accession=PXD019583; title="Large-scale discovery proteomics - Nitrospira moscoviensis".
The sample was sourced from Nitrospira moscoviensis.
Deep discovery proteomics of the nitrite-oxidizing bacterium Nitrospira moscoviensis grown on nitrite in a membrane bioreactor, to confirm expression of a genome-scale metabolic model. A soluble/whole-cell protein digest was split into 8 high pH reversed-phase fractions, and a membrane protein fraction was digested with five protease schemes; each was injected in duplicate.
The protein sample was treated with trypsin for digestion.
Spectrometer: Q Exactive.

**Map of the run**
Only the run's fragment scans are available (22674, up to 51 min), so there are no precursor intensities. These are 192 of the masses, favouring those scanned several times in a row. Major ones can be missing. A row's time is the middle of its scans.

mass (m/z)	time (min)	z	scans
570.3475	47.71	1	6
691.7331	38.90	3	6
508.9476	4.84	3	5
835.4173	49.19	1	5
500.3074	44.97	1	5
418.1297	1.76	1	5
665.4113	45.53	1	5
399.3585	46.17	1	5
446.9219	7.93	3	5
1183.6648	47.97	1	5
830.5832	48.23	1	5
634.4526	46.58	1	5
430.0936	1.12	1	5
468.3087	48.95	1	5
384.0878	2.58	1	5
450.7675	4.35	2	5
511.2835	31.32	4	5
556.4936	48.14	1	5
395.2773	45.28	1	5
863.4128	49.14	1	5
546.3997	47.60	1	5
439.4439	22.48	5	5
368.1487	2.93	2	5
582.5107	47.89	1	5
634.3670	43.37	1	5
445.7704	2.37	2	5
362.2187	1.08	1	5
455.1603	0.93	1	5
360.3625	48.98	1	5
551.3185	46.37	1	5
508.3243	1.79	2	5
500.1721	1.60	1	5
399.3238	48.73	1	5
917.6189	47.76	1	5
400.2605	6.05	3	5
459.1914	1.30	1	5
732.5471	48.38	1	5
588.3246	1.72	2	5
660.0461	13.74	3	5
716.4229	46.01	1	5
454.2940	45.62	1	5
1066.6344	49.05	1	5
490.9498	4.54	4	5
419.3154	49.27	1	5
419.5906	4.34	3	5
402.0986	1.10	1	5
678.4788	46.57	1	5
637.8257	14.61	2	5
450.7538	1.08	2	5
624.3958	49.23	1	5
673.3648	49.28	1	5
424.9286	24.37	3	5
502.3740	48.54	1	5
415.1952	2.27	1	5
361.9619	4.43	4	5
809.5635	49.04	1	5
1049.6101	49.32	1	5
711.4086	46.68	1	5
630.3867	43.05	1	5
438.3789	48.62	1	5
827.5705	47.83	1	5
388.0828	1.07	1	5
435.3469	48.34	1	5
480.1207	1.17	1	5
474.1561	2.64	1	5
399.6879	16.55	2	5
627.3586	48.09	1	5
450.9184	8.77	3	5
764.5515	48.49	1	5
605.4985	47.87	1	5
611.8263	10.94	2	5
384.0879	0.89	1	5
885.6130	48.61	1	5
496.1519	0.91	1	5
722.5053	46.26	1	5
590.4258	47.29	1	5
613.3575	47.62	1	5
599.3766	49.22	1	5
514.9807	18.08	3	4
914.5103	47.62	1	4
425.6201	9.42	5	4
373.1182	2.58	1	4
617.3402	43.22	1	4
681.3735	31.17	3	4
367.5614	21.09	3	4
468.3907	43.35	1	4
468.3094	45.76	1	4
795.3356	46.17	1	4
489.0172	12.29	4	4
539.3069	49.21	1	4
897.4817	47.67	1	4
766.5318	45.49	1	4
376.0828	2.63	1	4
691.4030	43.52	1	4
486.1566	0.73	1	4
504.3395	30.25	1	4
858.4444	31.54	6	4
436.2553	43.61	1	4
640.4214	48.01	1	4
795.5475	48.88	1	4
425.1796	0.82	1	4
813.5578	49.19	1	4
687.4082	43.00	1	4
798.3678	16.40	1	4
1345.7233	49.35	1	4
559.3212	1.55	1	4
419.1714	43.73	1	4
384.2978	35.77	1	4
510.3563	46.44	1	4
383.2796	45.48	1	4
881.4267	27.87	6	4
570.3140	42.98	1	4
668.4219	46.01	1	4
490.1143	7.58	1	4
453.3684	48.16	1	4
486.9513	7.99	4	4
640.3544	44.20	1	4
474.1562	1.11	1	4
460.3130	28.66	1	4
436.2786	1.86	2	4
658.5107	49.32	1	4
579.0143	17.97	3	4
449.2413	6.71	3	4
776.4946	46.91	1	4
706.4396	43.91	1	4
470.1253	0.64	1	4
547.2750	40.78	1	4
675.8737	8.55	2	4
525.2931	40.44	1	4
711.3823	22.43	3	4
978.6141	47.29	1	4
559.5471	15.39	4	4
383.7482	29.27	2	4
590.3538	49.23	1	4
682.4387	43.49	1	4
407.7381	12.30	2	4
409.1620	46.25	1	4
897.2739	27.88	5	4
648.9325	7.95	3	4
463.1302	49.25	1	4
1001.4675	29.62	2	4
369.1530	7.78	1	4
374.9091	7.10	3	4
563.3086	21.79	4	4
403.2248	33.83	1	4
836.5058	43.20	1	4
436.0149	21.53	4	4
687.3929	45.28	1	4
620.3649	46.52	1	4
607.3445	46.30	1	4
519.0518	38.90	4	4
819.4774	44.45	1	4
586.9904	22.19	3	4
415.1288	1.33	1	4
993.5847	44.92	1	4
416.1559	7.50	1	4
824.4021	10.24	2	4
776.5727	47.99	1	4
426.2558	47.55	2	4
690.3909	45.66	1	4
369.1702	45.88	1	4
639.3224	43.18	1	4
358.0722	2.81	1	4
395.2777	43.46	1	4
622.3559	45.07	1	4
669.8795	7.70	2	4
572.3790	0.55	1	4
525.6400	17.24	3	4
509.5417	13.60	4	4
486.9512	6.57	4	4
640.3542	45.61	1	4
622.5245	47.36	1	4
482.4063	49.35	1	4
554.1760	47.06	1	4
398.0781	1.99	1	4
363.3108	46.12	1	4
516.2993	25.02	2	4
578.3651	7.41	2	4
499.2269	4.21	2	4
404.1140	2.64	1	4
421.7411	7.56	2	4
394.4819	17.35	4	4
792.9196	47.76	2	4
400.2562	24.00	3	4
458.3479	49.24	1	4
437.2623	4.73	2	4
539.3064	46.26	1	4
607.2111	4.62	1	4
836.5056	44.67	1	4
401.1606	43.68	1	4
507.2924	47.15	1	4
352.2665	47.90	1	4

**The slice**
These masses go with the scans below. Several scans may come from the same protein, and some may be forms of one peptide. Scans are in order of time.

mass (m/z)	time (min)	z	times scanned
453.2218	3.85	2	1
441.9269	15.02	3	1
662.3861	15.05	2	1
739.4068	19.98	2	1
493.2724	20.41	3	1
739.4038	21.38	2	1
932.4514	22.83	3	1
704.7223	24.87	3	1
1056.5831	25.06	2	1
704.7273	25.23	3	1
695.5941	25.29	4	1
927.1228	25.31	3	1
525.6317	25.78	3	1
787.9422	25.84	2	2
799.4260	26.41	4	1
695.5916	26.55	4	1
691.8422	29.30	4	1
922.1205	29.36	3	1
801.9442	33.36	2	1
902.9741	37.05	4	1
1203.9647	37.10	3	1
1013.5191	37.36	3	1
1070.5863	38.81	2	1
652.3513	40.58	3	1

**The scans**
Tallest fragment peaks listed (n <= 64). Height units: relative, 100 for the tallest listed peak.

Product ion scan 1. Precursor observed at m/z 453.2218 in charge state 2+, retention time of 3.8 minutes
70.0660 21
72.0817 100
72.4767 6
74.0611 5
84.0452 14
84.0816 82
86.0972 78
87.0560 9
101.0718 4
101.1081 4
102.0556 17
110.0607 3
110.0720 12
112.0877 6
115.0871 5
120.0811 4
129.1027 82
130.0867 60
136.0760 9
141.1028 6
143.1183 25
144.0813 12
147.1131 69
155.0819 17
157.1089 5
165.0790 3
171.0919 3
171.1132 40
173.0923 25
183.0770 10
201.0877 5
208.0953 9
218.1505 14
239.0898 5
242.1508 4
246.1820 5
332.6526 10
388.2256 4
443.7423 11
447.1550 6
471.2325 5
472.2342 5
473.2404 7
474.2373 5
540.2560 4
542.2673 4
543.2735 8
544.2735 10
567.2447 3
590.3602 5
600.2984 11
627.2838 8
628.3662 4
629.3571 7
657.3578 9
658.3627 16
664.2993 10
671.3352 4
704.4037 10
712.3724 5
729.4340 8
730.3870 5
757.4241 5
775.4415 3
Ranked matches: {"VAAPM(ox)SDAK": "probable, 90%"}
Source protein: Large ribosomal subunit protein bL25 (rplY, A0A0K2G7Z5)
Peaks accounted for:
147.1131 y1+
218.1505 y2+
567.2447 y5+
664.2993 y6+
332.6526 y6++
171.1132 b2+
242.1508 b3+
129.1027 y1-H2O+
130.0867 y1-NH3+
600.2984 y6-CH4SO+
671.3352 y7-CH4SO+
143.1183 a2+
447.1550 int(PM(ox)SD)
70.0660 Imm-P
72.0817 Imm-V
84.0816 Imm-K-NH3
101.1081 Imm-K

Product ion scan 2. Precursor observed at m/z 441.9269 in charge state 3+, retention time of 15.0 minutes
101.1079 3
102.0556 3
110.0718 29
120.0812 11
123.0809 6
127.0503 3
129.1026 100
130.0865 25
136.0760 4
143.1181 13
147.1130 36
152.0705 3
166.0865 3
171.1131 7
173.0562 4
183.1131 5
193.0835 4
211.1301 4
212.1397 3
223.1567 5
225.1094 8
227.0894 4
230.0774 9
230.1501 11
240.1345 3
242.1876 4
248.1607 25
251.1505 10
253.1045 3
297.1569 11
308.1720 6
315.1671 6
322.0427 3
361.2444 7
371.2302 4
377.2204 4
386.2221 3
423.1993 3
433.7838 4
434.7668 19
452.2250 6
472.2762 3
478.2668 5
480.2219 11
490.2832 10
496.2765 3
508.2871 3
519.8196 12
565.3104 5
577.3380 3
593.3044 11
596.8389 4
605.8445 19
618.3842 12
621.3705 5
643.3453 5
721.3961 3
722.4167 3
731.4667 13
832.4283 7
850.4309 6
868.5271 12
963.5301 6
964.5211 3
Ranked matches: {"IGDGIHLKEITK": "confident, 99%"}
Source protein: Large ribosomal subunit protein bL25 (rplY, A0A0K2G7Z5)
Peaks accounted for:
147.1130 y1+
248.1607 y2+
361.2444 y3+
490.2832 y4+
618.3842 y5+
731.4667 y6+
868.5271 y7+
434.7668 y7++
519.8196 y9++
577.3380 y10++
605.8445 y11++
171.1131 b2+
593.3044 b6+
297.1569 b6++
963.5301 b9+
129.1026 y1-H2O+
130.0865 y1-NH3+
230.1501 y2-H2O+
472.2762 y4-H2O+
596.8389 y11-H2O++
143.1181 a2+
565.3104 a6+
173.0562 int(GD)
223.1567 int(IH-CO)
230.0774 int(GDG)
242.1876 int(LK)
251.1505 int(IH)
308.1720 int(GIH)
371.2302 int(LKE)
423.1993 int(DGIH)
508.2871 int(HLKE)
101.1079 Imm-K
102.0556 Imm-E
110.0718 Imm-H

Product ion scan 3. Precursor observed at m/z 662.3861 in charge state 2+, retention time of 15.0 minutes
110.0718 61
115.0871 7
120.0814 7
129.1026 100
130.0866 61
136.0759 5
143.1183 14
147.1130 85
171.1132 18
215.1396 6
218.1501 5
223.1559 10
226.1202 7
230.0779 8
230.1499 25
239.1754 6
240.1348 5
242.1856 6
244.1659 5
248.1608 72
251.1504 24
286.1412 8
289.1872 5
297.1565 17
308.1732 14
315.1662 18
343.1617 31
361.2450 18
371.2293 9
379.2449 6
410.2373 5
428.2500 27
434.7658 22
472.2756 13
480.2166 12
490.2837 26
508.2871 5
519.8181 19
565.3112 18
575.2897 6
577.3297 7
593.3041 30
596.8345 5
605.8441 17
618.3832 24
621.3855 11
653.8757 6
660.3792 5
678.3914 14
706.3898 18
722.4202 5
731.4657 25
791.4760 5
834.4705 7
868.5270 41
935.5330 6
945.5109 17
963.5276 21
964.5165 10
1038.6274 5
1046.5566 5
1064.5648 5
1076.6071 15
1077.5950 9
Same neutral mass as scan 2, at another charge and at about the same time. The peaks in common include scan 2's y4+, y5+, y6+, y7+, y7++, y9++, y10++ and y11++.
Ranked matches: {"IGDGIHLKEITK": "confident, 99%"}
Source protein: Large ribosomal subunit protein bL25 (rplY, A0A0K2G7Z5)
Peaks accounted for:
147.1130 y1+
248.1608 y2+
361.2450 y3+
490.2837 y4+
618.3832 y5+
731.4657 y6+
868.5270 y7+
434.7658 y7++
1038.6274 y9+
519.8181 y9++
577.3297 y10++
605.8441 y11++
171.1132 b2+
286.1412 b3+
343.1617 b4+
593.3041 b6+
297.1565 b6++
706.3898 b7+
963.5276 b9+
1076.6071 b10+
129.1026 y1-H2O+
130.0866 y1-NH3+
230.1499 y2-H2O+
472.2756 y4-H2O+
596.8345 y11-H2O++
575.2897 b6-H2O+
945.5109 b9-H2O+
143.1183 a2+
315.1662 a4+
565.3112 a6+
678.3914 a7+
935.5330 a9+
653.8757 precursor-NH3++
215.1396 int(IT)
223.1559 int(IH-CO)
230.0779 int(GDG)
242.1856 int(LK)
251.1504 int(IH)
308.1732 int(GIH)
371.2293 int(LKE)
379.2449 int(HLK)
508.2871 int(HLKE)
110.0718 Imm-H

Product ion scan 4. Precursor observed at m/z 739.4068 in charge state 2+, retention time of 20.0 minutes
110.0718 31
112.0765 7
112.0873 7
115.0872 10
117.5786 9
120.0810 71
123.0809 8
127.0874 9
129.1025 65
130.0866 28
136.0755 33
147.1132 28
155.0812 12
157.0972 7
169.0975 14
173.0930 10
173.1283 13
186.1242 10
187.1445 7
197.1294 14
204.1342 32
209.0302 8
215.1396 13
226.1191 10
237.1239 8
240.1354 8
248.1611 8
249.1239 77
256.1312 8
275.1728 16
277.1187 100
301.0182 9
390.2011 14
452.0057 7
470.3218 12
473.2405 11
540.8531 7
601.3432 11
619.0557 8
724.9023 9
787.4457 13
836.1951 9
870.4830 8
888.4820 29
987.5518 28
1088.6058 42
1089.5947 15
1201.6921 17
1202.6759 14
Ranked matches: {"FELTVTVREQAGK": "confident, 99%"}
Source protein: Large ribosomal subunit protein bL25 (rplY, A0A0K2G7Z5)
Peaks accounted for:
147.1132 y1+
204.1342 y2+
275.1728 y3+
787.4457 y7+
888.4820 y8+
987.5518 y9+
1088.6058 y10+
1201.6921 y11+
601.3432 y11++
277.1187 b2+
390.2011 b3+
129.1025 y1-H2O+
130.0866 y1-NH3+
186.1242 y2-H2O+
870.4830 y8-H2O+
473.2405 b4-H2O+
249.1239 a2+
187.1445 int(LT-CO)
197.1294 int(LT-H2O)
215.1396 int(LT)
112.0873 Imm-R-NH3
120.0810 Imm-F

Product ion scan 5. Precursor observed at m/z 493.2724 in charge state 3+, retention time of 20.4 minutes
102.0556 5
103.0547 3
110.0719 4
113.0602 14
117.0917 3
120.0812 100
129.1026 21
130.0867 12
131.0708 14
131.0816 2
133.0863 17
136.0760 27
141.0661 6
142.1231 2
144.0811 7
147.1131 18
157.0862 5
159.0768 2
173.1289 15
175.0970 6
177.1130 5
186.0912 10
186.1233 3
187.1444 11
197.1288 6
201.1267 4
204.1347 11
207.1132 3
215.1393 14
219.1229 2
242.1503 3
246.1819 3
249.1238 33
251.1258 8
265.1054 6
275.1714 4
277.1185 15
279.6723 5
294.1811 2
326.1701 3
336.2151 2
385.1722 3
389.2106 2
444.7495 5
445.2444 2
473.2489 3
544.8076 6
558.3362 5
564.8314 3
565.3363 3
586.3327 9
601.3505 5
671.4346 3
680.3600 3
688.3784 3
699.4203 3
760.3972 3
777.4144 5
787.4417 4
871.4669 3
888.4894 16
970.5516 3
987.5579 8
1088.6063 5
The same neutral mass as scan 4, at another charge and at about the same time. Recurring here: scan 4's y1+, y2+, y3+, y7+, y8+, y9+, y10+ and y11++.
Ranked matches: {"FELTVTVREQAGK": "confident, 99%"}
Source protein: Large ribosomal subunit protein bL25 (rplY, A0A0K2G7Z5)
Peaks accounted for:
147.1131 y1+
204.1347 y2+
275.1714 y3+
688.3784 y6+
787.4417 y7+
888.4894 y8+
444.7495 y8++
987.5579 y9+
1088.6063 y10+
544.8076 y10++
601.3505 y11++
277.1185 b2+
129.1026 y1-H2O+
130.0867 y1-NH3+
186.1233 y2-H2O+
871.4669 y8-NH3+
249.1238 a2+
187.1444 int(LT-CO)
197.1288 int(LT-H2O)
215.1393 int(LT)
102.0556 Imm-E
120.0812 Imm-F

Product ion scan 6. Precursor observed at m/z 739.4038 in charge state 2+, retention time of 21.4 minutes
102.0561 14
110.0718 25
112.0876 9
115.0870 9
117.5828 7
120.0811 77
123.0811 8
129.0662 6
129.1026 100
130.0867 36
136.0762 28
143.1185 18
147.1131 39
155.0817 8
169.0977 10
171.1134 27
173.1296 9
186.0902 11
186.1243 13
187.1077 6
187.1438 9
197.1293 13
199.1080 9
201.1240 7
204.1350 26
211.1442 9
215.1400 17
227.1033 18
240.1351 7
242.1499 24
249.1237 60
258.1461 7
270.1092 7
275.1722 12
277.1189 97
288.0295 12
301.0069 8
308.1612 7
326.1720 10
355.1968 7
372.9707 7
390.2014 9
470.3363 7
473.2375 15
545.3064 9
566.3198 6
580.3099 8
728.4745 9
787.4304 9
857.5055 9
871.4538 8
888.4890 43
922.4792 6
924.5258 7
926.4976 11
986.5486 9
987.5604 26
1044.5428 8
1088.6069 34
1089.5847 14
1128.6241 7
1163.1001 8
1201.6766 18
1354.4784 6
Same neutral mass as scan 5, in a different charge state. The peaks in common include scan 5's b2+, y1+, y2+, y3+, y8+, y9+ and y10+.
Ranked matches: {"FELTVTVREQAGK": "confident, 99%"}
Source protein: Large ribosomal subunit protein bL25 (rplY, A0A0K2G7Z5)
Peaks accounted for:
147.1131 y1+
204.1350 y2+
275.1722 y3+
888.4890 y8+
987.5604 y9+
1088.6069 y10+
277.1189 b2+
390.2014 b3+
129.1026 y1-H2O+
130.0867 y1-NH3+
186.1243 y2-H2O+
187.1077 y2-NH3+
258.1461 y3-NH3+
473.2375 b4-H2O+
249.1237 a2+
129.0662 int(AG)
173.1296 int(TV-CO)
187.1438 int(LT-CO)
197.1293 int(LT-H2O)
201.1240 int(TV)
215.1400 int(LT)
102.0561 Imm-E
112.0876 Imm-R-NH3
120.0811 Imm-F

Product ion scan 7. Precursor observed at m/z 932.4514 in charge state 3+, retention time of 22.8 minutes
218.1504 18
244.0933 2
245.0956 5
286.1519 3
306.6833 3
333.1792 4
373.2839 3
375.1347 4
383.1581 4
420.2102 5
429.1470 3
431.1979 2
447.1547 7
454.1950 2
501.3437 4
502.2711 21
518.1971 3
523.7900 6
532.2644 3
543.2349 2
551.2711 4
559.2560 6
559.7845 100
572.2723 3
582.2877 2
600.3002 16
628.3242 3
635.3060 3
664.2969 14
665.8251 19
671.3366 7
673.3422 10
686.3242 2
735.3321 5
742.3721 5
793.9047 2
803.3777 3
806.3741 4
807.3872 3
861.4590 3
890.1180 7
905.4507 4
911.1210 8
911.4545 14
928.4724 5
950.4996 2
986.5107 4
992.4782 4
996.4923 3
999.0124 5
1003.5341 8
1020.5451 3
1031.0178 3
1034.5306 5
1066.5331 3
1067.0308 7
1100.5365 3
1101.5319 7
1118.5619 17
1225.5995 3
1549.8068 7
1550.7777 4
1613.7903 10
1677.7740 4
Ranked matches: {"REGIRYLDDPDQM(ox)VVSVAAPM(ox)SDAK": "confident, 99%"}
Source protein: Large ribosomal subunit protein bL25 (rplY, A0A0K2G7Z5)
Peaks accounted for:
218.1504 y2+
333.1792 y3+
420.2102 y4+
664.2969 y6+
735.3321 y7+
806.3741 y8+
905.4507 y9+
992.4782 y10+
1677.7740 y16+
286.1519 b2+
306.6833 b5++
1003.5341 b8+
502.2711 b8++
1118.5619 b9+
559.7845 b9++
665.8251 b11++
803.3777 b13++
1031.0178 b18++
1066.5331 b19++
600.3002 y6-CH4SO+
671.3366 y7-CH4SO+
742.3721 y8-CH4SO+
928.4724 y10-CH4SO+
1613.7903 y16-CH4SO+
986.5107 b8-NH3+
1101.5319 b9-NH3+
551.2711 b9-NH3++
911.1210 precursor-CH4SO+++
244.0933 int(DQ)
245.0956 int(PM(ox))
447.1547 int(PM(ox)SD)
518.1971 int(PM(ox)SDA)
686.3242 int(PDQM(ox)VV)
911.4545 precursor-CH4SO+++ M+1
1067.0308 b19++ M+1

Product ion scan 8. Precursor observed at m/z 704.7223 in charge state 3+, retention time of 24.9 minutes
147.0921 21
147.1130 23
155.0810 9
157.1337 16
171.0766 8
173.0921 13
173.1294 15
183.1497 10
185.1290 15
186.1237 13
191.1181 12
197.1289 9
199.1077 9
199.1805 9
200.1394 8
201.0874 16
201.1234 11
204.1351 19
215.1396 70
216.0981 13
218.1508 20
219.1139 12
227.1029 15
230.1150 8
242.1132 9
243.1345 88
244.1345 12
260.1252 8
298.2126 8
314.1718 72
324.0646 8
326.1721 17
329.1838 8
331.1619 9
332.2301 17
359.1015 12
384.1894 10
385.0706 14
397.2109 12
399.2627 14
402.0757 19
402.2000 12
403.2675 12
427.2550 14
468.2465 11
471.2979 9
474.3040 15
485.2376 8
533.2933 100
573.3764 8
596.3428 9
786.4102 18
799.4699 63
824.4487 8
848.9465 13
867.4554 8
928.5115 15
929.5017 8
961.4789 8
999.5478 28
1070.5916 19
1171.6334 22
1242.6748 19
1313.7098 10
Ranked matches: {"LEALLTSAAATAAEPEVAAKGK": "confident, 99%"}
Source protein: Large ribosomal subunit protein bL25 (rplY, A0A0K2G7Z5)
Peaks accounted for:
147.1130 y1+
204.1351 y2+
332.2301 y3+
403.2675 y4+
474.3040 y5+
573.3764 y6+
928.5115 y9+
999.5478 y10+
1070.5916 y11+
1171.6334 y12+
1242.6748 y13+
243.1345 b2+
314.1718 b3+
427.2550 b4+
1313.7098 b14+
186.1237 y2-H2O+
215.1396 a2+
399.2627 a4+
155.0810 int(AT-H2O)
157.1337 int(AL-CO)
173.0921 int(AT)
185.1290 int(AL)
199.1077 int(EP-CO)
200.1394 int(AK)
201.0874 int(EA)
227.1029 int(EP)
230.1150 int(SAA)
242.1132 int(TSA-H2O)
260.1252 int(TSA)
298.2126 int(ALL)
326.1721 int(PEV)
331.1619 int(TSAA)
397.2109 int(PEVA)
468.2465 int(PEVAA)
596.3428 int(PEVAAK)

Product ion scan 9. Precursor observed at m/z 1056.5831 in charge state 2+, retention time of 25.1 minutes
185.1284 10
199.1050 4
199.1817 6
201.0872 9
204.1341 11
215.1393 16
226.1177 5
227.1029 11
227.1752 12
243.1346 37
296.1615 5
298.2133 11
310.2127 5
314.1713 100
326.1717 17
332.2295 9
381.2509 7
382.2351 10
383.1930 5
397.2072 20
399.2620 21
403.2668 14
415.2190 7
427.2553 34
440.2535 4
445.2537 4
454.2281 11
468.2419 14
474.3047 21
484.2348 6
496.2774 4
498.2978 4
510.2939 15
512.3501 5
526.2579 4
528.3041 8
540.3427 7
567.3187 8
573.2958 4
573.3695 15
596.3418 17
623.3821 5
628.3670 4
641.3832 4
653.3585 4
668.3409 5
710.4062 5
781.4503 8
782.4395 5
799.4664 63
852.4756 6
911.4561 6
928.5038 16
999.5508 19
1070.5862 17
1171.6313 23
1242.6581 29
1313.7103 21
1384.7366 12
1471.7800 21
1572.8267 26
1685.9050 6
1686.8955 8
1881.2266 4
Same neutral mass as scan 8, in a different charge state and at about the same time. Recurring here: scan 8's y4+, y5+, y6+, y9+, y10+, y11+, y12+ and y13+.
Ranked matches: {"LEALLTSAAATAAEPEVAAKGK": "confident, 99%"}
Source protein: Large ribosomal subunit protein bL25 (rplY, A0A0K2G7Z5)
Peaks accounted for:
204.1341 y2+
332.2295 y3+
403.2668 y4+
474.3047 y5+
573.3695 y6+
928.5038 y9+
999.5508 y10+
1070.5862 y11+
1171.6313 y12+
1242.6581 y13+
1384.7366 y15+
1471.7800 y16+
1572.8267 y17+
1685.9050 y18+
243.1346 b2+
314.1713 b3+
427.2553 b4+
540.3427 b5+
641.3832 b6+
799.4664 b8+
1313.7103 b14+
782.4395 y8-NH3+
296.1615 b3-H2O+
623.3821 b6-H2O+
710.4062 b7-H2O+
781.4503 b8-H2O+
852.4756 b9-H2O+
215.1393 a2+
399.2620 a4+
185.1284 int(AL)
199.1817 int(LL-CO)
201.0872 int(EA)
227.1029 int(EP)
227.1752 int(LL)
298.2133 int(ALL)
326.1717 int(PEV)
397.2072 int(PEVA)
468.2419 int(PEVAA)
596.3418 int(PEVAAK)
1686.8955 y18+ M+1

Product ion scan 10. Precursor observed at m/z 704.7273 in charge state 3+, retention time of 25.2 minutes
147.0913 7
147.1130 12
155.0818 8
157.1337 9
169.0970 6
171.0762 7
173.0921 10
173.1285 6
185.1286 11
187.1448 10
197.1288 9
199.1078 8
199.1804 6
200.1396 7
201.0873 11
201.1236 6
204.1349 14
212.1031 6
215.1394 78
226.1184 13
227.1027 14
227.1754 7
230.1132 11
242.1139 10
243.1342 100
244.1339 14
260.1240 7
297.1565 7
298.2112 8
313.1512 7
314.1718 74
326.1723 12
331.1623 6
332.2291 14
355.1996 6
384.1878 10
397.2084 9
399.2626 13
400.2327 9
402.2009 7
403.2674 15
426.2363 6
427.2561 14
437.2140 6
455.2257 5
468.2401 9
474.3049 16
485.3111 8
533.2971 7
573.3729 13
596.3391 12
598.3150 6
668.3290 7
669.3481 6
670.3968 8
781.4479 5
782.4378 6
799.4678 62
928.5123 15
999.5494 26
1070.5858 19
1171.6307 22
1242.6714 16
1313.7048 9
The same neutral mass as scan 9, in a different charge state and at about the same time. The peaks in common include that scan's y4+, y5+, y6+, y9+, y10+, y11+, y12+ and y13+.
Ranked matches: {"LEALLTSAAATAAEPEVAAKGK": "confident, 99%"}
Source protein: Large ribosomal subunit protein bL25 (rplY, A0A0K2G7Z5)
Peaks accounted for:
147.1130 y1+
204.1349 y2+
332.2291 y3+
403.2674 y4+
474.3049 y5+
573.3729 y6+
928.5123 y9+
999.5494 y10+
1070.5858 y11+
1171.6307 y12+
1242.6714 y13+
243.1342 b2+
314.1718 b3+
427.2561 b4+
1313.7048 b14+
782.4378 y8-NH3+
781.4479 b8-H2O+
215.1394 a2+
399.2626 a4+
155.0818 int(AT-H2O)
157.1337 int(AL-CO)
173.0921 int(AT)
185.1286 int(AL)
199.1078 int(EP-CO)
199.1804 int(LL-CO)
200.1396 int(AK)
201.0873 int(EA)
212.1031 int(SAA-H2O)
227.1027 int(EP)
227.1754 int(LL)
230.1132 int(SAA)
242.1139 int(TSA-H2O)
260.1240 int(TSA)
298.2112 int(ALL)
326.1723 int(PEV)
331.1623 int(TSAA)
397.2084 int(PEVA)
596.3391 int(PEVAAK)

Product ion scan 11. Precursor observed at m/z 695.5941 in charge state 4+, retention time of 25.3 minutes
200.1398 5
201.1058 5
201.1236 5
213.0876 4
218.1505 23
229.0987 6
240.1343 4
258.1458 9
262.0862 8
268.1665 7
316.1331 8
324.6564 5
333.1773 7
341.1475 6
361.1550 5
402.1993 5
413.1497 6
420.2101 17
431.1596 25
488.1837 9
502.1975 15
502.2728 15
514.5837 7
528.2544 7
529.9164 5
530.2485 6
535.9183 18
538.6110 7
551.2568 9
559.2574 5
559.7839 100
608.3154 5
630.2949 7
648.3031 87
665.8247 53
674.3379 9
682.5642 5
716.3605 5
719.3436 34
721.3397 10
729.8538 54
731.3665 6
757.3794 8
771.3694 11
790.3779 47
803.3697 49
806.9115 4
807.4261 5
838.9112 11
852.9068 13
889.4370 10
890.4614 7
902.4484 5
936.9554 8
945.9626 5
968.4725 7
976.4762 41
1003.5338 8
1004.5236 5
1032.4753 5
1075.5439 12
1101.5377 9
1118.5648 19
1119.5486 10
Compared with scan 7, this peptide measures about 15.99 Da lighter. Shared peaks include that scan's b8++, b9+, b9++, b11++, b13++, y2+, y3+ and y4+. Moved by the same mass: scan 7's y6+ to 648.3031, y7+ to 719.3436, y8+ to 790.3779, y10+ to 976.4762.
Ranked matches: {"REGIRYLDDPDQM(ox)VVSVAAPMSDAK": "confident, 99%"}
Source protein: Large ribosomal subunit protein bL25 (rplY, A0A0K2G7Z5)
Peaks accounted for:
218.1505 y2+
333.1773 y3+
420.2101 y4+
551.2568 y5+
648.3031 y6+
324.6564 y6++
719.3436 y7+
790.3779 y8+
889.4370 y9+
976.4762 y10+
1075.5439 y11+
1003.5338 b8+
502.2728 b8++
1118.5648 b9+
559.7839 b9++
608.3154 b10++
665.8247 b11++
729.8538 b12++
803.3697 b13++
535.9183 b13+++
852.9068 b14++
902.4484 b15++
945.9626 b16++
200.1398 y2-H2O+
201.1236 y2-NH3+
402.1993 y4-H2O+
630.2949 y6-H2O+
716.3605 y14-H2O++
1101.5377 b9-NH3+
721.3397 b12-NH3++
936.9554 b16-H2O++
213.0876 int(DP)
240.1343 int(AAP)
258.1458 int(SVA)
316.1331 int(PMS)
341.1475 int(PDQ)
431.1596 int(PMSD)
488.1837 int(PDQM(ox))
502.1975 int(PMSDA)

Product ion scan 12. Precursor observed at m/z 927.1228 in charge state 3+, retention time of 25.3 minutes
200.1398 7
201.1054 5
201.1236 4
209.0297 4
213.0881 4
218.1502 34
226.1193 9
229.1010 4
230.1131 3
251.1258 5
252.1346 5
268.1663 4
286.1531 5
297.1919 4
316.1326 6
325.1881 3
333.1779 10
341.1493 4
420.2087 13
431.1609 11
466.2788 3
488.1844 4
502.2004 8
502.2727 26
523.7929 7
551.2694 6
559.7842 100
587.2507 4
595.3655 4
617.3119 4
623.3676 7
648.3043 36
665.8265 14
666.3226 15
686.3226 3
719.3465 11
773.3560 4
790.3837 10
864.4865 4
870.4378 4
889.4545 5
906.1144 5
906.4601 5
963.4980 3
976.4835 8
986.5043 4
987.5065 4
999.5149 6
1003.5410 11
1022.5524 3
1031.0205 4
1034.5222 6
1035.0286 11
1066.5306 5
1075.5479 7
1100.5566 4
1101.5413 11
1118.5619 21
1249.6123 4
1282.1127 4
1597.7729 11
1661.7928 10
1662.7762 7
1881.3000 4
The same neutral mass as scan 11, at another charge and at about the same time. The peaks in common include scan 11's y3+, y4+, y6+, y7+, y8+, y9+, y10+ and y11+.
Ranked matches: {"REGIRYLDDPDQM(ox)VVSVAAPMSDAK": "confident, 99%"}
Source protein: Large ribosomal subunit protein bL25 (rplY, A0A0K2G7Z5)
Peaks accounted for:
218.1502 y2+
333.1779 y3+
420.2087 y4+
648.3043 y6+
719.3465 y7+
790.3837 y8+
889.4545 y9+
976.4835 y10+
1075.5479 y11+
1661.7928 y16+
286.1531 b2+
1003.5410 b8+
502.2727 b8++
1118.5619 b9+
559.7842 b9++
665.8265 b11++
1031.0205 b18++
1066.5306 b19++
200.1398 y2-H2O+
201.1236 y2-NH3+
773.3560 y8-NH3+
986.5043 b8-NH3+
1100.5566 b9-H2O+
1101.5413 b9-NH3+
551.2694 b9-NH3++
201.1054 int(PM-CO)
213.0881 int(DP)
229.1010 int(PM)
316.1326 int(PMS)
341.1493 int(PDQ)
431.1609 int(PMSD)
488.1844 int(PDQM(ox))
502.2004 int(PMSDA)
587.2507 int(PDQM(ox)V)
686.3226 int(PDQM(ox)VV)
666.3226 b11++ M+1
987.5065 b8-NH3+ M+1

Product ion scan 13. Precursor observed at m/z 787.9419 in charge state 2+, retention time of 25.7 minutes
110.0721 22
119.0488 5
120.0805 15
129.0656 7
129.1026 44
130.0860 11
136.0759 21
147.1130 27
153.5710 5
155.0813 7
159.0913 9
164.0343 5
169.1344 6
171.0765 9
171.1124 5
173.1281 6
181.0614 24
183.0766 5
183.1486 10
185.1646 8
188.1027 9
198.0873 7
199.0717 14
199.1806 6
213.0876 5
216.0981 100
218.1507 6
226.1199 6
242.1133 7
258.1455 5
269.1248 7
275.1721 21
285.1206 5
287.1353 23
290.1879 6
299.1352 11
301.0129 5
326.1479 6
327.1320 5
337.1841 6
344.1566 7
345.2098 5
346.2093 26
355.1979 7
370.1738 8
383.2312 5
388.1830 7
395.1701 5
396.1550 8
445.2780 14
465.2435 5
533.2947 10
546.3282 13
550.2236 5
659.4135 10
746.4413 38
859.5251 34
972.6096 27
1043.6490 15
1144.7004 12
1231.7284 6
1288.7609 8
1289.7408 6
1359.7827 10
Ranked matches: {"SQAGSTALISLTVAGAK": "confident, 99%"}
Source protein: Large ribosomal subunit protein bL25 (rplY, A0A0K2G7Z5)
Peaks accounted for:
147.1130 y1+
218.1507 y2+
275.1721 y3+
346.2093 y4+
445.2780 y5+
546.3282 y6+
659.4135 y7+
746.4413 y8+
859.5251 y9+
972.6096 y10+
1043.6490 y11+
1144.7004 y12+
1231.7284 y13+
1288.7609 y14+
1359.7827 y15+
216.0981 b2+
287.1353 b3+
344.1566 b4+
129.1026 y1-H2O+
130.0860 y1-NH3+
258.1455 y3-NH3+
198.0873 b2-H2O+
199.0717 b2-NH3+
269.1248 b3-H2O+
326.1479 b4-H2O+
327.1320 b4-NH3+
188.1027 a2+
129.0656 int(AG)
171.1124 int(VA)

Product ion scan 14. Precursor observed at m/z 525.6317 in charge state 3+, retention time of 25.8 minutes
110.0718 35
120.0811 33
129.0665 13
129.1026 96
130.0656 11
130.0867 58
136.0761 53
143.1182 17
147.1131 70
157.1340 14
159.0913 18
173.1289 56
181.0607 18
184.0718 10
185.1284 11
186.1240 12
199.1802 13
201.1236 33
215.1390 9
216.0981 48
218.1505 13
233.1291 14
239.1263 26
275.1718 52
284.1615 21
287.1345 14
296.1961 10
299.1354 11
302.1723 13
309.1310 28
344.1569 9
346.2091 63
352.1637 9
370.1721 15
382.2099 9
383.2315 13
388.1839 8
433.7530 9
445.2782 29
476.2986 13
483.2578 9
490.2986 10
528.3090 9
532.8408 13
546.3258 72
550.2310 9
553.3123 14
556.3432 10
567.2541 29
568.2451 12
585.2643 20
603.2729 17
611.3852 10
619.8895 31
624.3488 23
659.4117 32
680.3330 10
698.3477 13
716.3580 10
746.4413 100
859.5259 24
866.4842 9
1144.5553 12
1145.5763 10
The same neutral mass as scan 13, at another charge and at about the same time. The peaks in common include scan 13's y2+, y3+, y4+, y5+, y6+, y7+, y8+ and y9+.
Ranked matches: {"SQAGSTALISLTVAGAK": "confident, 99%"}
Source protein: Large ribosomal subunit protein bL25 (rplY, A0A0K2G7Z5)
Peaks accounted for:
147.1131 y1+
218.1505 y2+
275.1718 y3+
346.2091 y4+
445.2782 y5+
546.3258 y6+
659.4117 y7+
746.4413 y8+
859.5259 y9+
216.0981 b2+
287.1345 b3+
344.1569 b4+
603.2729 b7+
716.3580 b8+
129.1026 y1-H2O+
130.0867 y1-NH3+
201.1236 y2-NH3+
585.2643 b7-H2O+
698.3477 b8-H2O+
129.0665 int(AG)
157.1340 int(AL-CO)
185.1284 int(AL)
215.1390 int(LT)
284.1615 int(SLT-H2O)
302.1723 int(SLT)

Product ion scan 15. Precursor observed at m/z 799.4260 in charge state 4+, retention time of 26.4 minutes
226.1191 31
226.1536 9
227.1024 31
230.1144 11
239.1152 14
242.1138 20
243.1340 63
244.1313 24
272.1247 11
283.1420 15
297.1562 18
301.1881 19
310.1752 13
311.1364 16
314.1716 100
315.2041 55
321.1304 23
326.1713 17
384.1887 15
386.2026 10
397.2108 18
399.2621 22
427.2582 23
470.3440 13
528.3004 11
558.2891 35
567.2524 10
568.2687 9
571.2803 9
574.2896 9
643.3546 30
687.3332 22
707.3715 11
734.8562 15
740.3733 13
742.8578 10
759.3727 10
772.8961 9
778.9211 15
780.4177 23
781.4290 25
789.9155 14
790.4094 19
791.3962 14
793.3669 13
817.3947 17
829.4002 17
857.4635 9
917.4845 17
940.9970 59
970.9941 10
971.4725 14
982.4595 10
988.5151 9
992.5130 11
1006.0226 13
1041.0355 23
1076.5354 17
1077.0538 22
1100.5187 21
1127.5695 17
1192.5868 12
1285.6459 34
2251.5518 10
Ranked matches: {"LEALLTSAAATAAEPEVAAKGKEAAAAEGGEPAK as its M+1 isotope": "probable, 90%"}
Source protein: Large ribosomal subunit protein bL25 (rplY, A0A0K2G7Z5)
Peaks accounted for:
315.2041 y3+
558.2891 y6+
687.3332 y7+
829.4002 y9+
971.4725 y11+
1100.5187 y12+
1285.6459 y14+
707.3715 y15++
940.9970 y20++
1041.0355 y22++
1076.5354 y23++
243.1340 b2+
314.1716 b3+
427.2582 b4+
917.4845 b30+++
399.2621 a4+
226.1191 int(AAT-H2O)
227.1024 int(EP)
230.1144 int(SAA)
244.1313 int(AAT)
272.1247 int(AAE)
326.1713 int(PEV)
386.2026 int(GKEA)
397.2108 int(PEVA)

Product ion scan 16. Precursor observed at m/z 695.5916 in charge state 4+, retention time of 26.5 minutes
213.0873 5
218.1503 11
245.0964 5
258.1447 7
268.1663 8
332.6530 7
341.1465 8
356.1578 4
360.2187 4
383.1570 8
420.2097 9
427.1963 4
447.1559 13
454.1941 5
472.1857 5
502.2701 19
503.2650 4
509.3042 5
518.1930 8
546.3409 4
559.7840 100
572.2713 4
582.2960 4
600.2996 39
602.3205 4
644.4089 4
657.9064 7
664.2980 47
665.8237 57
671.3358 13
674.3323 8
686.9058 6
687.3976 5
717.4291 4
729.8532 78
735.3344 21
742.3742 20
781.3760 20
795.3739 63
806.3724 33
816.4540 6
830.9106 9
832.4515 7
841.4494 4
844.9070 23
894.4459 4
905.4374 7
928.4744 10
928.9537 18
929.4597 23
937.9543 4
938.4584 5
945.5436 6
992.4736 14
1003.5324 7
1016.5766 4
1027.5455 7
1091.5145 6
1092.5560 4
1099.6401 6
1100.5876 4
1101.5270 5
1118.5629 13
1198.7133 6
The same neutral mass as scan 12, at another charge. A modification may sit on another residue here, which would move the fragments between the two sites. Recurring here: that scan's b8+, b8++, b9+, b9++, b11++, y2+ and y4+.
Ranked matches: {"REGIRYLDDPDQMVVSVAAPM(ox)SDAK": "confident, 99%"}
Source protein: Large ribosomal subunit protein bL25 (rplY, A0A0K2G7Z5)
Peaks accounted for:
218.1503 y2+
420.2097 y4+
664.2980 y6+
332.6530 y6++
735.3344 y7+
806.3724 y8+
905.4374 y9+
992.4736 y10+
1003.5324 b8+
502.2701 b8++
1118.5629 b9+
559.7840 b9++
665.8237 b11++
729.8532 b12++
795.3739 b13++
844.9070 b14++
894.4459 b15++
937.9543 b16++
600.2996 y6-CH4SO+
671.3358 y7-CH4SO+
742.3742 y8-CH4SO+
928.4744 y10-CH4SO+
1027.5455 y11-CH4SO+
1101.5270 b9-NH3+
928.9537 b16-H2O++
213.0873 int(DP)
245.0964 int(PM(ox))
258.1447 int(SVA)
341.1465 int(PDQ)
447.1559 int(PM(ox)SD)
472.1857 int(PDQM)
518.1930 int(PM(ox)SDA)
546.3409 int(IRYL)
929.4597 b16-H2O++ M+1
938.4584 b16++ M+1

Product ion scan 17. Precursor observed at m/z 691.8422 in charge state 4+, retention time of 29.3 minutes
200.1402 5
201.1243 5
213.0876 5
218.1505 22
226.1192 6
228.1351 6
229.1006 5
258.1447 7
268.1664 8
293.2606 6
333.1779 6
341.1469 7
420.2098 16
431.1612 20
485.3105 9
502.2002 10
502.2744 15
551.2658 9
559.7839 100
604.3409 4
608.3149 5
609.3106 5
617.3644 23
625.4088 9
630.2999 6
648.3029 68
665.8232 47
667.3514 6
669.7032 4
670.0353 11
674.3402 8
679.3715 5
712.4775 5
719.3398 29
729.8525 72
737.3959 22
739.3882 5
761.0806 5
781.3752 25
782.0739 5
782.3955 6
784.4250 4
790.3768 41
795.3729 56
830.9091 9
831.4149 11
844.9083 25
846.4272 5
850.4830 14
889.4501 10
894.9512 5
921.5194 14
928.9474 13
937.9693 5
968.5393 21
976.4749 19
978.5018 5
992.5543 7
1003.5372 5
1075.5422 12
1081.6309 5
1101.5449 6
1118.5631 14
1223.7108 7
Ranked matches: {"REGIRYLDDPDQMVVSVAAPMSDAK as its M+1 isotope": "confident, 99%"}
Source protein: Large ribosomal subunit protein bL25 (rplY, A0A0K2G7Z5)
Peaks accounted for:
218.1505 y2+
333.1779 y3+
420.2098 y4+
648.3029 y6+
719.3398 y7+
790.3768 y8+
889.4501 y9+
976.4749 y10+
1075.5422 y11+
1003.5372 b8+
502.2744 b8++
1118.5631 b9+
559.7839 b9++
608.3149 b10++
665.8232 b11++
729.8525 b12++
795.3729 b13++
844.9083 b14++
200.1402 y2-H2O+
201.1243 y2-NH3+
630.2999 y6-H2O+
1101.5449 b9-NH3+
551.2658 b9-NH3++
928.9474 b16-H2O++
213.0876 int(DP)
229.1006 int(PM)
258.1447 int(SVA)
341.1469 int(PDQ)
431.1612 int(PMSD)
502.2002 int(PMSDA)

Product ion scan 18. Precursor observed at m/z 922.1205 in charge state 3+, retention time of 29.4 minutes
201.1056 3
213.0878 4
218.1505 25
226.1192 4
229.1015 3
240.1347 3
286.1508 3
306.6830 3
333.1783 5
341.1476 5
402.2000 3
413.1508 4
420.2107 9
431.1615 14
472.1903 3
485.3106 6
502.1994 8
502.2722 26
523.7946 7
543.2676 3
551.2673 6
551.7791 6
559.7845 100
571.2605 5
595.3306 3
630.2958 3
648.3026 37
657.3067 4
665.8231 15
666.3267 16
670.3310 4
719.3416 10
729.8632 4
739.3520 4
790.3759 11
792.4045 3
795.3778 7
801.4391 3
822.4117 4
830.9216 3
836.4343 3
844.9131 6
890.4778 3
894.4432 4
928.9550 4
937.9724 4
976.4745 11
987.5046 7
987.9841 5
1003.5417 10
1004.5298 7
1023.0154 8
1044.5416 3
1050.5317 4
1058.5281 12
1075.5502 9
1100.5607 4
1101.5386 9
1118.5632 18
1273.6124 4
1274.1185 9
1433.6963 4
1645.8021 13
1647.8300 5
Ranked matches: {"REGIRYLDDPDQMVVSVAAPMSDAK as its M+1 isotope": "confident, 99%"}
Source protein: Large ribosomal subunit protein bL25 (rplY, A0A0K2G7Z5)
Peaks accounted for:
218.1505 y2+
333.1783 y3+
420.2107 y4+
648.3026 y6+
719.3416 y7+
790.3759 y8+
976.4745 y10+
1075.5502 y11+
1433.6963 y14+
1645.8021 y16+
286.1508 b2+
306.6830 b5++
1003.5417 b8+
502.2722 b8++
1118.5632 b9+
559.7845 b9++
665.8231 b11++
729.8632 b12++
795.3778 b13++
844.9131 b14++
894.4432 b15++
937.9724 b16++
987.5046 b17++
1023.0154 b18++
1058.5281 b19++
1273.6124 b23++
402.2000 y4-H2O+
630.2958 y6-H2O+
595.3306 b5-NH3+
1100.5607 b9-H2O+
1101.5386 b9-NH3+
551.2673 b9-NH3++
657.3067 b11-NH3++
928.9550 b16-H2O++
201.1056 int(PM-CO)
213.0878 int(DP)
229.1015 int(PM)
240.1347 int(AAP)
341.1476 int(PDQ)
431.1615 int(PMSD)
472.1903 int(PDQM)
502.1994 int(PMSDA)
571.2605 int(PDQMV)
666.3267 b11++ M+1
1274.1185 b23++ M+1

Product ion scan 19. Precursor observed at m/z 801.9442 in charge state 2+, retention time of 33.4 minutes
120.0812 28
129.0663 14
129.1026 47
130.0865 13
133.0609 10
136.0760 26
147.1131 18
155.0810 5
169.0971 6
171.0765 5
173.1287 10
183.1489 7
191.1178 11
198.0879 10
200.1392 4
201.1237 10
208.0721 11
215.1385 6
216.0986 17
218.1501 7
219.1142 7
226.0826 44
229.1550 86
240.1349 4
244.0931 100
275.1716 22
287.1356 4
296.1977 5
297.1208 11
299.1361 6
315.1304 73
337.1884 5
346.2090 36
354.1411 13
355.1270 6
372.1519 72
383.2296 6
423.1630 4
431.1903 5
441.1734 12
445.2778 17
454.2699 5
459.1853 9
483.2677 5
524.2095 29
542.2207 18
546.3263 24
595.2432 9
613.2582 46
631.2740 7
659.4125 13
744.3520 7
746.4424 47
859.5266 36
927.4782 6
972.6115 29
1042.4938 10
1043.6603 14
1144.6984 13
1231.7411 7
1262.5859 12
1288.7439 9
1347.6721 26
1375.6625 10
Against scan 14, the neutral mass is about 28.00 Da heavier. Recurring here: scan 14's y2+, y3+, y4+, y5+, y6+, y7+, y8+ and y9+. Shifted by that mass: scan 14's b2+ to 244.0931, b3+ to 315.1304, b4+ to 372.1519, b7+ to 631.2740, b8+ to 744.3520.
Ranked matches: {"(fo)-SQAGSTALISLTVAGAK": "probable, 90%"}
Source protein: Large ribosomal subunit protein bL25 (rplY, A0A0K2G7Z5)
Peaks accounted for:
147.1131 y1+
218.1501 y2+
275.1716 y3+
346.2090 y4+
445.2778 y5+
546.3263 y6+
659.4125 y7+
746.4424 y8+
859.5266 y9+
972.6115 y10+
1144.6984 y12+
1288.7439 y14+
244.0931 b2+
315.1304 b3+
372.1519 b4+
459.1853 b5+
631.2740 b7+
744.3520 b8+
129.1026 y1-H2O+
130.0865 y1-NH3+
200.1392 y2-H2O+
201.1237 y2-NH3+
226.0826 b2-H2O+
297.1208 b3-H2O+
354.1411 b4-H2O+
355.1270 b4-NH3+
441.1734 b5-H2O+
542.2207 b6-H2O+
613.2582 b7-H2O+
216.0986 a2+
287.1356 a3+
431.1903 a5+
129.0663 int(AG)
215.1385 int(LT)

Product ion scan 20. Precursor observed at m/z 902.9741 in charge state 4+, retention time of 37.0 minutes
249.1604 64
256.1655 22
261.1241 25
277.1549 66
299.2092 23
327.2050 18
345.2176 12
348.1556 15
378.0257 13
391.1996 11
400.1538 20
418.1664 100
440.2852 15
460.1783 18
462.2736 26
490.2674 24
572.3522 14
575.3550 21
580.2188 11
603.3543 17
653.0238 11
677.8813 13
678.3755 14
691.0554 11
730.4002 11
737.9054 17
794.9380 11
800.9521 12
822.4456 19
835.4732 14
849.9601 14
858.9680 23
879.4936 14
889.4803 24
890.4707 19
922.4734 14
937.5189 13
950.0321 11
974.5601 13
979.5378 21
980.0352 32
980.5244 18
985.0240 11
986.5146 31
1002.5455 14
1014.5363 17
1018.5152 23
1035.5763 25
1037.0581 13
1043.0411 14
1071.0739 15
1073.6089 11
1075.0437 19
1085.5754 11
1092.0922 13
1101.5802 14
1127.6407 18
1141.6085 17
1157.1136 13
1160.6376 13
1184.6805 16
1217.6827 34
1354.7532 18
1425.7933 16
Ranked matches: {"IYVGGLPYSTTEQQLSDLFAAHGSVASARIITDK": "probable, 90%"}
Source protein: Putative RNA-binding protein RbpA (rbpA, A0A0K2GGK5)
Peaks accounted for:
249.1604 y6+++
974.5601 y9+
1217.6827 y12+
1354.7532 y13+
677.8813 y13++
1425.7933 y14+
822.4456 y16++
980.0352 y19++
277.1549 b2+
490.2674 b5+
603.3543 b6+
1092.0922 y21-NH3++
462.2736 a5+
575.3550 a6+
327.2050 int(VGGL)
348.1556 int(PYS)

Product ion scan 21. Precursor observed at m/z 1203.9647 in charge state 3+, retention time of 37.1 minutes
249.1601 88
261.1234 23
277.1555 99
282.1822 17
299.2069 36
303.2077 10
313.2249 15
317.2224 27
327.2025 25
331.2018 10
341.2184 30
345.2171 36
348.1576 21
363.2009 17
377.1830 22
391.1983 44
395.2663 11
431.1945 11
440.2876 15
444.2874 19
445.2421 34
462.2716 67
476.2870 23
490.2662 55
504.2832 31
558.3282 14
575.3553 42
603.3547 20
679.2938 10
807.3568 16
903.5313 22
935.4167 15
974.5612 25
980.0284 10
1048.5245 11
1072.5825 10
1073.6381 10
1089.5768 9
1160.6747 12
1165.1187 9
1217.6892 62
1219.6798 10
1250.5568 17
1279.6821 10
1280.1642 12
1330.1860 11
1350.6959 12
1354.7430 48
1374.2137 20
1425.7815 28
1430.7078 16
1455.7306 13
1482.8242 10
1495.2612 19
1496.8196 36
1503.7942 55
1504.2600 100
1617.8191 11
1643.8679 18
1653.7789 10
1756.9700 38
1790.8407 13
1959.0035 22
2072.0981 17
Against scan 20, the neutral mass is about 1.00 Da heavier. The peaks in common include scan 20's b2+, b5+, b6+, y9+, y12+, y13+, y14+ and y19++.
Ranked matches: {"IYVGGLPYSTTEQ(deam)QLSDLFAAHGSVASARIITDK": "possible, 50%", "IYVGGLPYSTTEQQ(deam)LSDLFAAHGSVASARIITDK": "possible, 45%"}
These differ only in where the modification sits.
Source protein: Putative RNA-binding protein RbpA (rbpA, A0A0K2GGK5)
Peaks accounted for (best match):
903.5313 y8+
974.5612 y9+
1073.6381 y10+
1160.6747 y11+
1217.6892 y12+
1354.7430 y13+
1425.7815 y14+
1496.8196 y15+
1643.8679 y16+
1756.9700 y17+
1959.0035 y19+
980.0284 y19++
2072.0981 y20+
1165.1187 y22++
1280.1642 y24++
1374.2137 y26++
1455.7306 y27++
1504.2600 y28++
1617.8191 y31++
277.1555 b2+
490.2662 b5+
603.3547 b6+
1495.2612 y28-H2O++
249.1601 a2+
462.2716 a5+
575.3553 a6+
261.1234 int(PY)
327.2025 int(VGGL)
348.1576 int(PYS)
377.1830 int(YVGG)
679.2938 int(PYSTTE)

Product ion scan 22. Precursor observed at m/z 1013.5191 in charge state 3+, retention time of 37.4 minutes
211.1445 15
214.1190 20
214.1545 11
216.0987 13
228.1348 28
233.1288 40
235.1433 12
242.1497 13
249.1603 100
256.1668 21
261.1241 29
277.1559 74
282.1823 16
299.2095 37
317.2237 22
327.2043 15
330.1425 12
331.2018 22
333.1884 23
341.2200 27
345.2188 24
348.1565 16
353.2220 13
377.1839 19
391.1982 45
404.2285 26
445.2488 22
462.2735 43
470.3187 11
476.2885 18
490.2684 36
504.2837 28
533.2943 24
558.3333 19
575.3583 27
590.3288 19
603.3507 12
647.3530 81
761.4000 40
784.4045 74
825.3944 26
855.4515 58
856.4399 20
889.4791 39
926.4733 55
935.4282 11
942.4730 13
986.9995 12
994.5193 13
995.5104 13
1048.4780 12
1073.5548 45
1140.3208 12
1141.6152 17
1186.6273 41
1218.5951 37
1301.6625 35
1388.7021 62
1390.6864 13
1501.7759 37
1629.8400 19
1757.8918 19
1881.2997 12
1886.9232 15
Relative to scan 20, this peptide measures about 570.33 Da lighter. Shared peaks include scan 20's b2+, b5+ and b6+. Shifted by that mass: scan 20's y9+ to 404.2285 (y4+ here), y12+ to 647.3530 (y7+ here), y13+ to 784.4045 (y8+ here), y14+ to 855.4515 (y9+ here).
Ranked matches: {"IYVGGLPYSTTEQQLSDLFAAHGSVASAR": "confident, 99%"}
Source protein: Putative RNA-binding protein RbpA (rbpA, A0A0K2GGK5)
Peaks accounted for:
333.1884 y3+
404.2285 y4+
590.3288 y6+
647.3530 y7+
784.4045 y8+
855.4515 y9+
926.4733 y10+
1073.5548 y11+
1186.6273 y12+
1301.6625 y13+
1388.7021 y14+
1501.7759 y15+
1629.8400 y16+
1757.8918 y17+
1886.9232 y18+
1218.5951 y23++
277.1559 b2+
490.2684 b5+
603.3507 b6+
249.1603 a2+
462.2735 a5+
575.3583 a6+
211.1445 int(LP)
214.1190 int(VGG)
214.1545 int(QL-CO)
228.1348 int(GGL)
233.1288 int(PY-CO)
242.1497 int(QL)
261.1241 int(PY)
327.2043 int(VGGL)
348.1565 int(PYS)
377.1839 int(YVGG)

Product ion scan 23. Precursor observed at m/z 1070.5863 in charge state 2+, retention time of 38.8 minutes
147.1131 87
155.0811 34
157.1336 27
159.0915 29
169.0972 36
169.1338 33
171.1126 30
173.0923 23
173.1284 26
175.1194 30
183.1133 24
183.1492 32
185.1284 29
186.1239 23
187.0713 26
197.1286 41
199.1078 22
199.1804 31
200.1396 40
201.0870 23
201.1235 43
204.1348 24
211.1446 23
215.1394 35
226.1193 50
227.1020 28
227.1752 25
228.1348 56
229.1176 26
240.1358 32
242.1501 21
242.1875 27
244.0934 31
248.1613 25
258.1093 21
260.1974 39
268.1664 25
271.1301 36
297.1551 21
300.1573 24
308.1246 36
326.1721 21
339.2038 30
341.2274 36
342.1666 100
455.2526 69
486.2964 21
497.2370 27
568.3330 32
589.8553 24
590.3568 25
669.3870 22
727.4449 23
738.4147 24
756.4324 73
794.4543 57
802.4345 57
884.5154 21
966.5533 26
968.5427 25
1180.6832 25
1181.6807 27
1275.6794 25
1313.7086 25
Ranked matches: {"(fo)-LEALLTSAAATAAEPEVAAKGK": "possible, 40%"}
Source protein: Large ribosomal subunit protein bL25 (rplY, A0A0K2G7Z5), if the peptide is right
Peaks accounted for:
147.1131 y1+
204.1348 y2+
1313.7086 y14+
271.1301 b2+
342.1666 b3+
455.2526 b4+
568.3330 b5+
669.3870 b6+
186.1239 y2-H2O+

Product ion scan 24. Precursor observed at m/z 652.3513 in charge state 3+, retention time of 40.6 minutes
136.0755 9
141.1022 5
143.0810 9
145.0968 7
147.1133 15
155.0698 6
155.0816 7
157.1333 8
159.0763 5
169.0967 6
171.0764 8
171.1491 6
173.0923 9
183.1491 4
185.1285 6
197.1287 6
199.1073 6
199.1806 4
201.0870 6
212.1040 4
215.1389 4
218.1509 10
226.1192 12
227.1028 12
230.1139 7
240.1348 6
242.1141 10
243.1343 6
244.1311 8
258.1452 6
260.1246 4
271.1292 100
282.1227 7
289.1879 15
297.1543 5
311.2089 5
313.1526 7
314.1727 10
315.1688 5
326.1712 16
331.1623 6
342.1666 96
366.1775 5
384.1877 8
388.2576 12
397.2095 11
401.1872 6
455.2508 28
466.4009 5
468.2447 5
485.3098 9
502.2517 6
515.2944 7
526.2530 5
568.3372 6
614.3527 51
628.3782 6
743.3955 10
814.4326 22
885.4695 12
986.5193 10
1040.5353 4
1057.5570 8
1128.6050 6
Ranked matches: {"(fo)-LEALLTSAAATAAEPEVAAK": "probable, 90%"}
Source protein: Large ribosomal subunit protein bL25 (rplY, A0A0K2G7Z5)
Peaks accounted for:
147.1133 y1+
218.1509 y2+
289.1879 y3+
145.0968 y3++
388.2576 y4+
614.3527 y6+
743.3955 y7+
814.4326 y8+
885.4695 y9+
986.5193 y10+
1057.5570 y11+
271.1292 b2+
342.1666 b3+
455.2508 b4+
568.3372 b5+
1040.5353 y11-NH3+
243.1343 a2+
314.1727 a3+
143.0810 int(AA)
155.0816 int(AT-H2O)
157.1333 int(AL-CO)
159.0763 int(SA)
173.0923 int(AT)
185.1285 int(AL)
197.1287 int(LT-H2O)
199.1073 int(EP-CO)
201.0870 int(EA)
212.1040 int(SAA-H2O)
215.1389 int(LT)
226.1192 int(AAT-H2O)
227.1028 int(EP)
230.1139 int(SAA)
242.1141 int(TSA-H2O)
244.1311 int(AAT)
260.1246 int(TSA)
315.1688 int(AAAT)
326.1712 int(PEV)
331.1623 int(TSAA)
397.2095 int(PEVA)
468.2447 int(PEVAA)

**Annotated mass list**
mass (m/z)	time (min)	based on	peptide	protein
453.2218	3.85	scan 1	VAAPM(ox)SDAK	rplY
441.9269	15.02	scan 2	IGDGIHLKEITK	rplY
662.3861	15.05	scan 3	IGDGIHLKEITK	rplY
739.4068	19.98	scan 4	FELTVTVREQAGK	rplY
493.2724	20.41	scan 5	FELTVTVREQAGK	rplY
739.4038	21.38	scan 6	FELTVTVREQAGK	rplY
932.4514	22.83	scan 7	REGIRYLDDPDQM(ox)VVSVAAPM(ox)SDAK	rplY
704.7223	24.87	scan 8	LEALLTSAAATAAEPEVAAKGK	rplY
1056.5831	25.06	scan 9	LEALLTSAAATAAEPEVAAKGK	rplY
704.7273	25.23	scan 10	LEALLTSAAATAAEPEVAAKGK	rplY
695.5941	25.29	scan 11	REGIRYLDDPDQM(ox)VVSVAAPMSDAK	rplY
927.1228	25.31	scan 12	REGIRYLDDPDQM(ox)VVSVAAPMSDAK	rplY
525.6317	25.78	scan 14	SQAGSTALISLTVAGAK	rplY
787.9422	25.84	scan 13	SQAGSTALISLTVAGAK	rplY
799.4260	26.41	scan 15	LEALLTSAAATAAEPEVAAKGKEAAAAEGGEPAK as its M+1 isotope	rplY
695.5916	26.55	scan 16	REGIRYLDDPDQMVVSVAAPM(ox)SDAK	rplY
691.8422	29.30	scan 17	REGIRYLDDPDQMVVSVAAPMSDAK as its M+1 isotope	rplY
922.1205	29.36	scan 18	REGIRYLDDPDQMVVSVAAPMSDAK as its M+1 isotope	rplY
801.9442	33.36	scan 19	(fo)-SQAGSTALISLTVAGAK	rplY
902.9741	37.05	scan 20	IYVGGLPYSTTEQQLSDLFAAHGSVASARIITDK	rbpA
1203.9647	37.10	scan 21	IYVGGLPYSTTEQ(deam)QLSDLFAAHGSVASARIITDK (site uncertain)	rbpA
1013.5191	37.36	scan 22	IYVGGLPYSTTEQQLSDLFAAHGSVASAR	rbpA
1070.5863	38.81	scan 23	(fo)-LEALLTSAAATAAEPEVAAKGK (only a guess)	rplY, if the peptide is right
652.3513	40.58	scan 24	(fo)-LEALLTSAAATAAEPEVAAK	rplY

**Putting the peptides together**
- Scans 1, 2, 3, 4, 5, 6, 7, 8, 9, 10, 11, 12, 13, 14, 15, 16, 17, 18, 19 and 24: 8 peptides of Large ribosomal subunit protein bL25 (rplY, A0A0K2G7Z5). These scans cover residues 3-15, 53-69 and 155-225 of its 260 residues. Scan 23 may belong here too.
- Scans 20, 21 and 22: 2 peptides of Putative RNA-binding protein RbpA (rbpA, A0A0K2GGK5). These scans cover residues 5-38 of its 99 residues.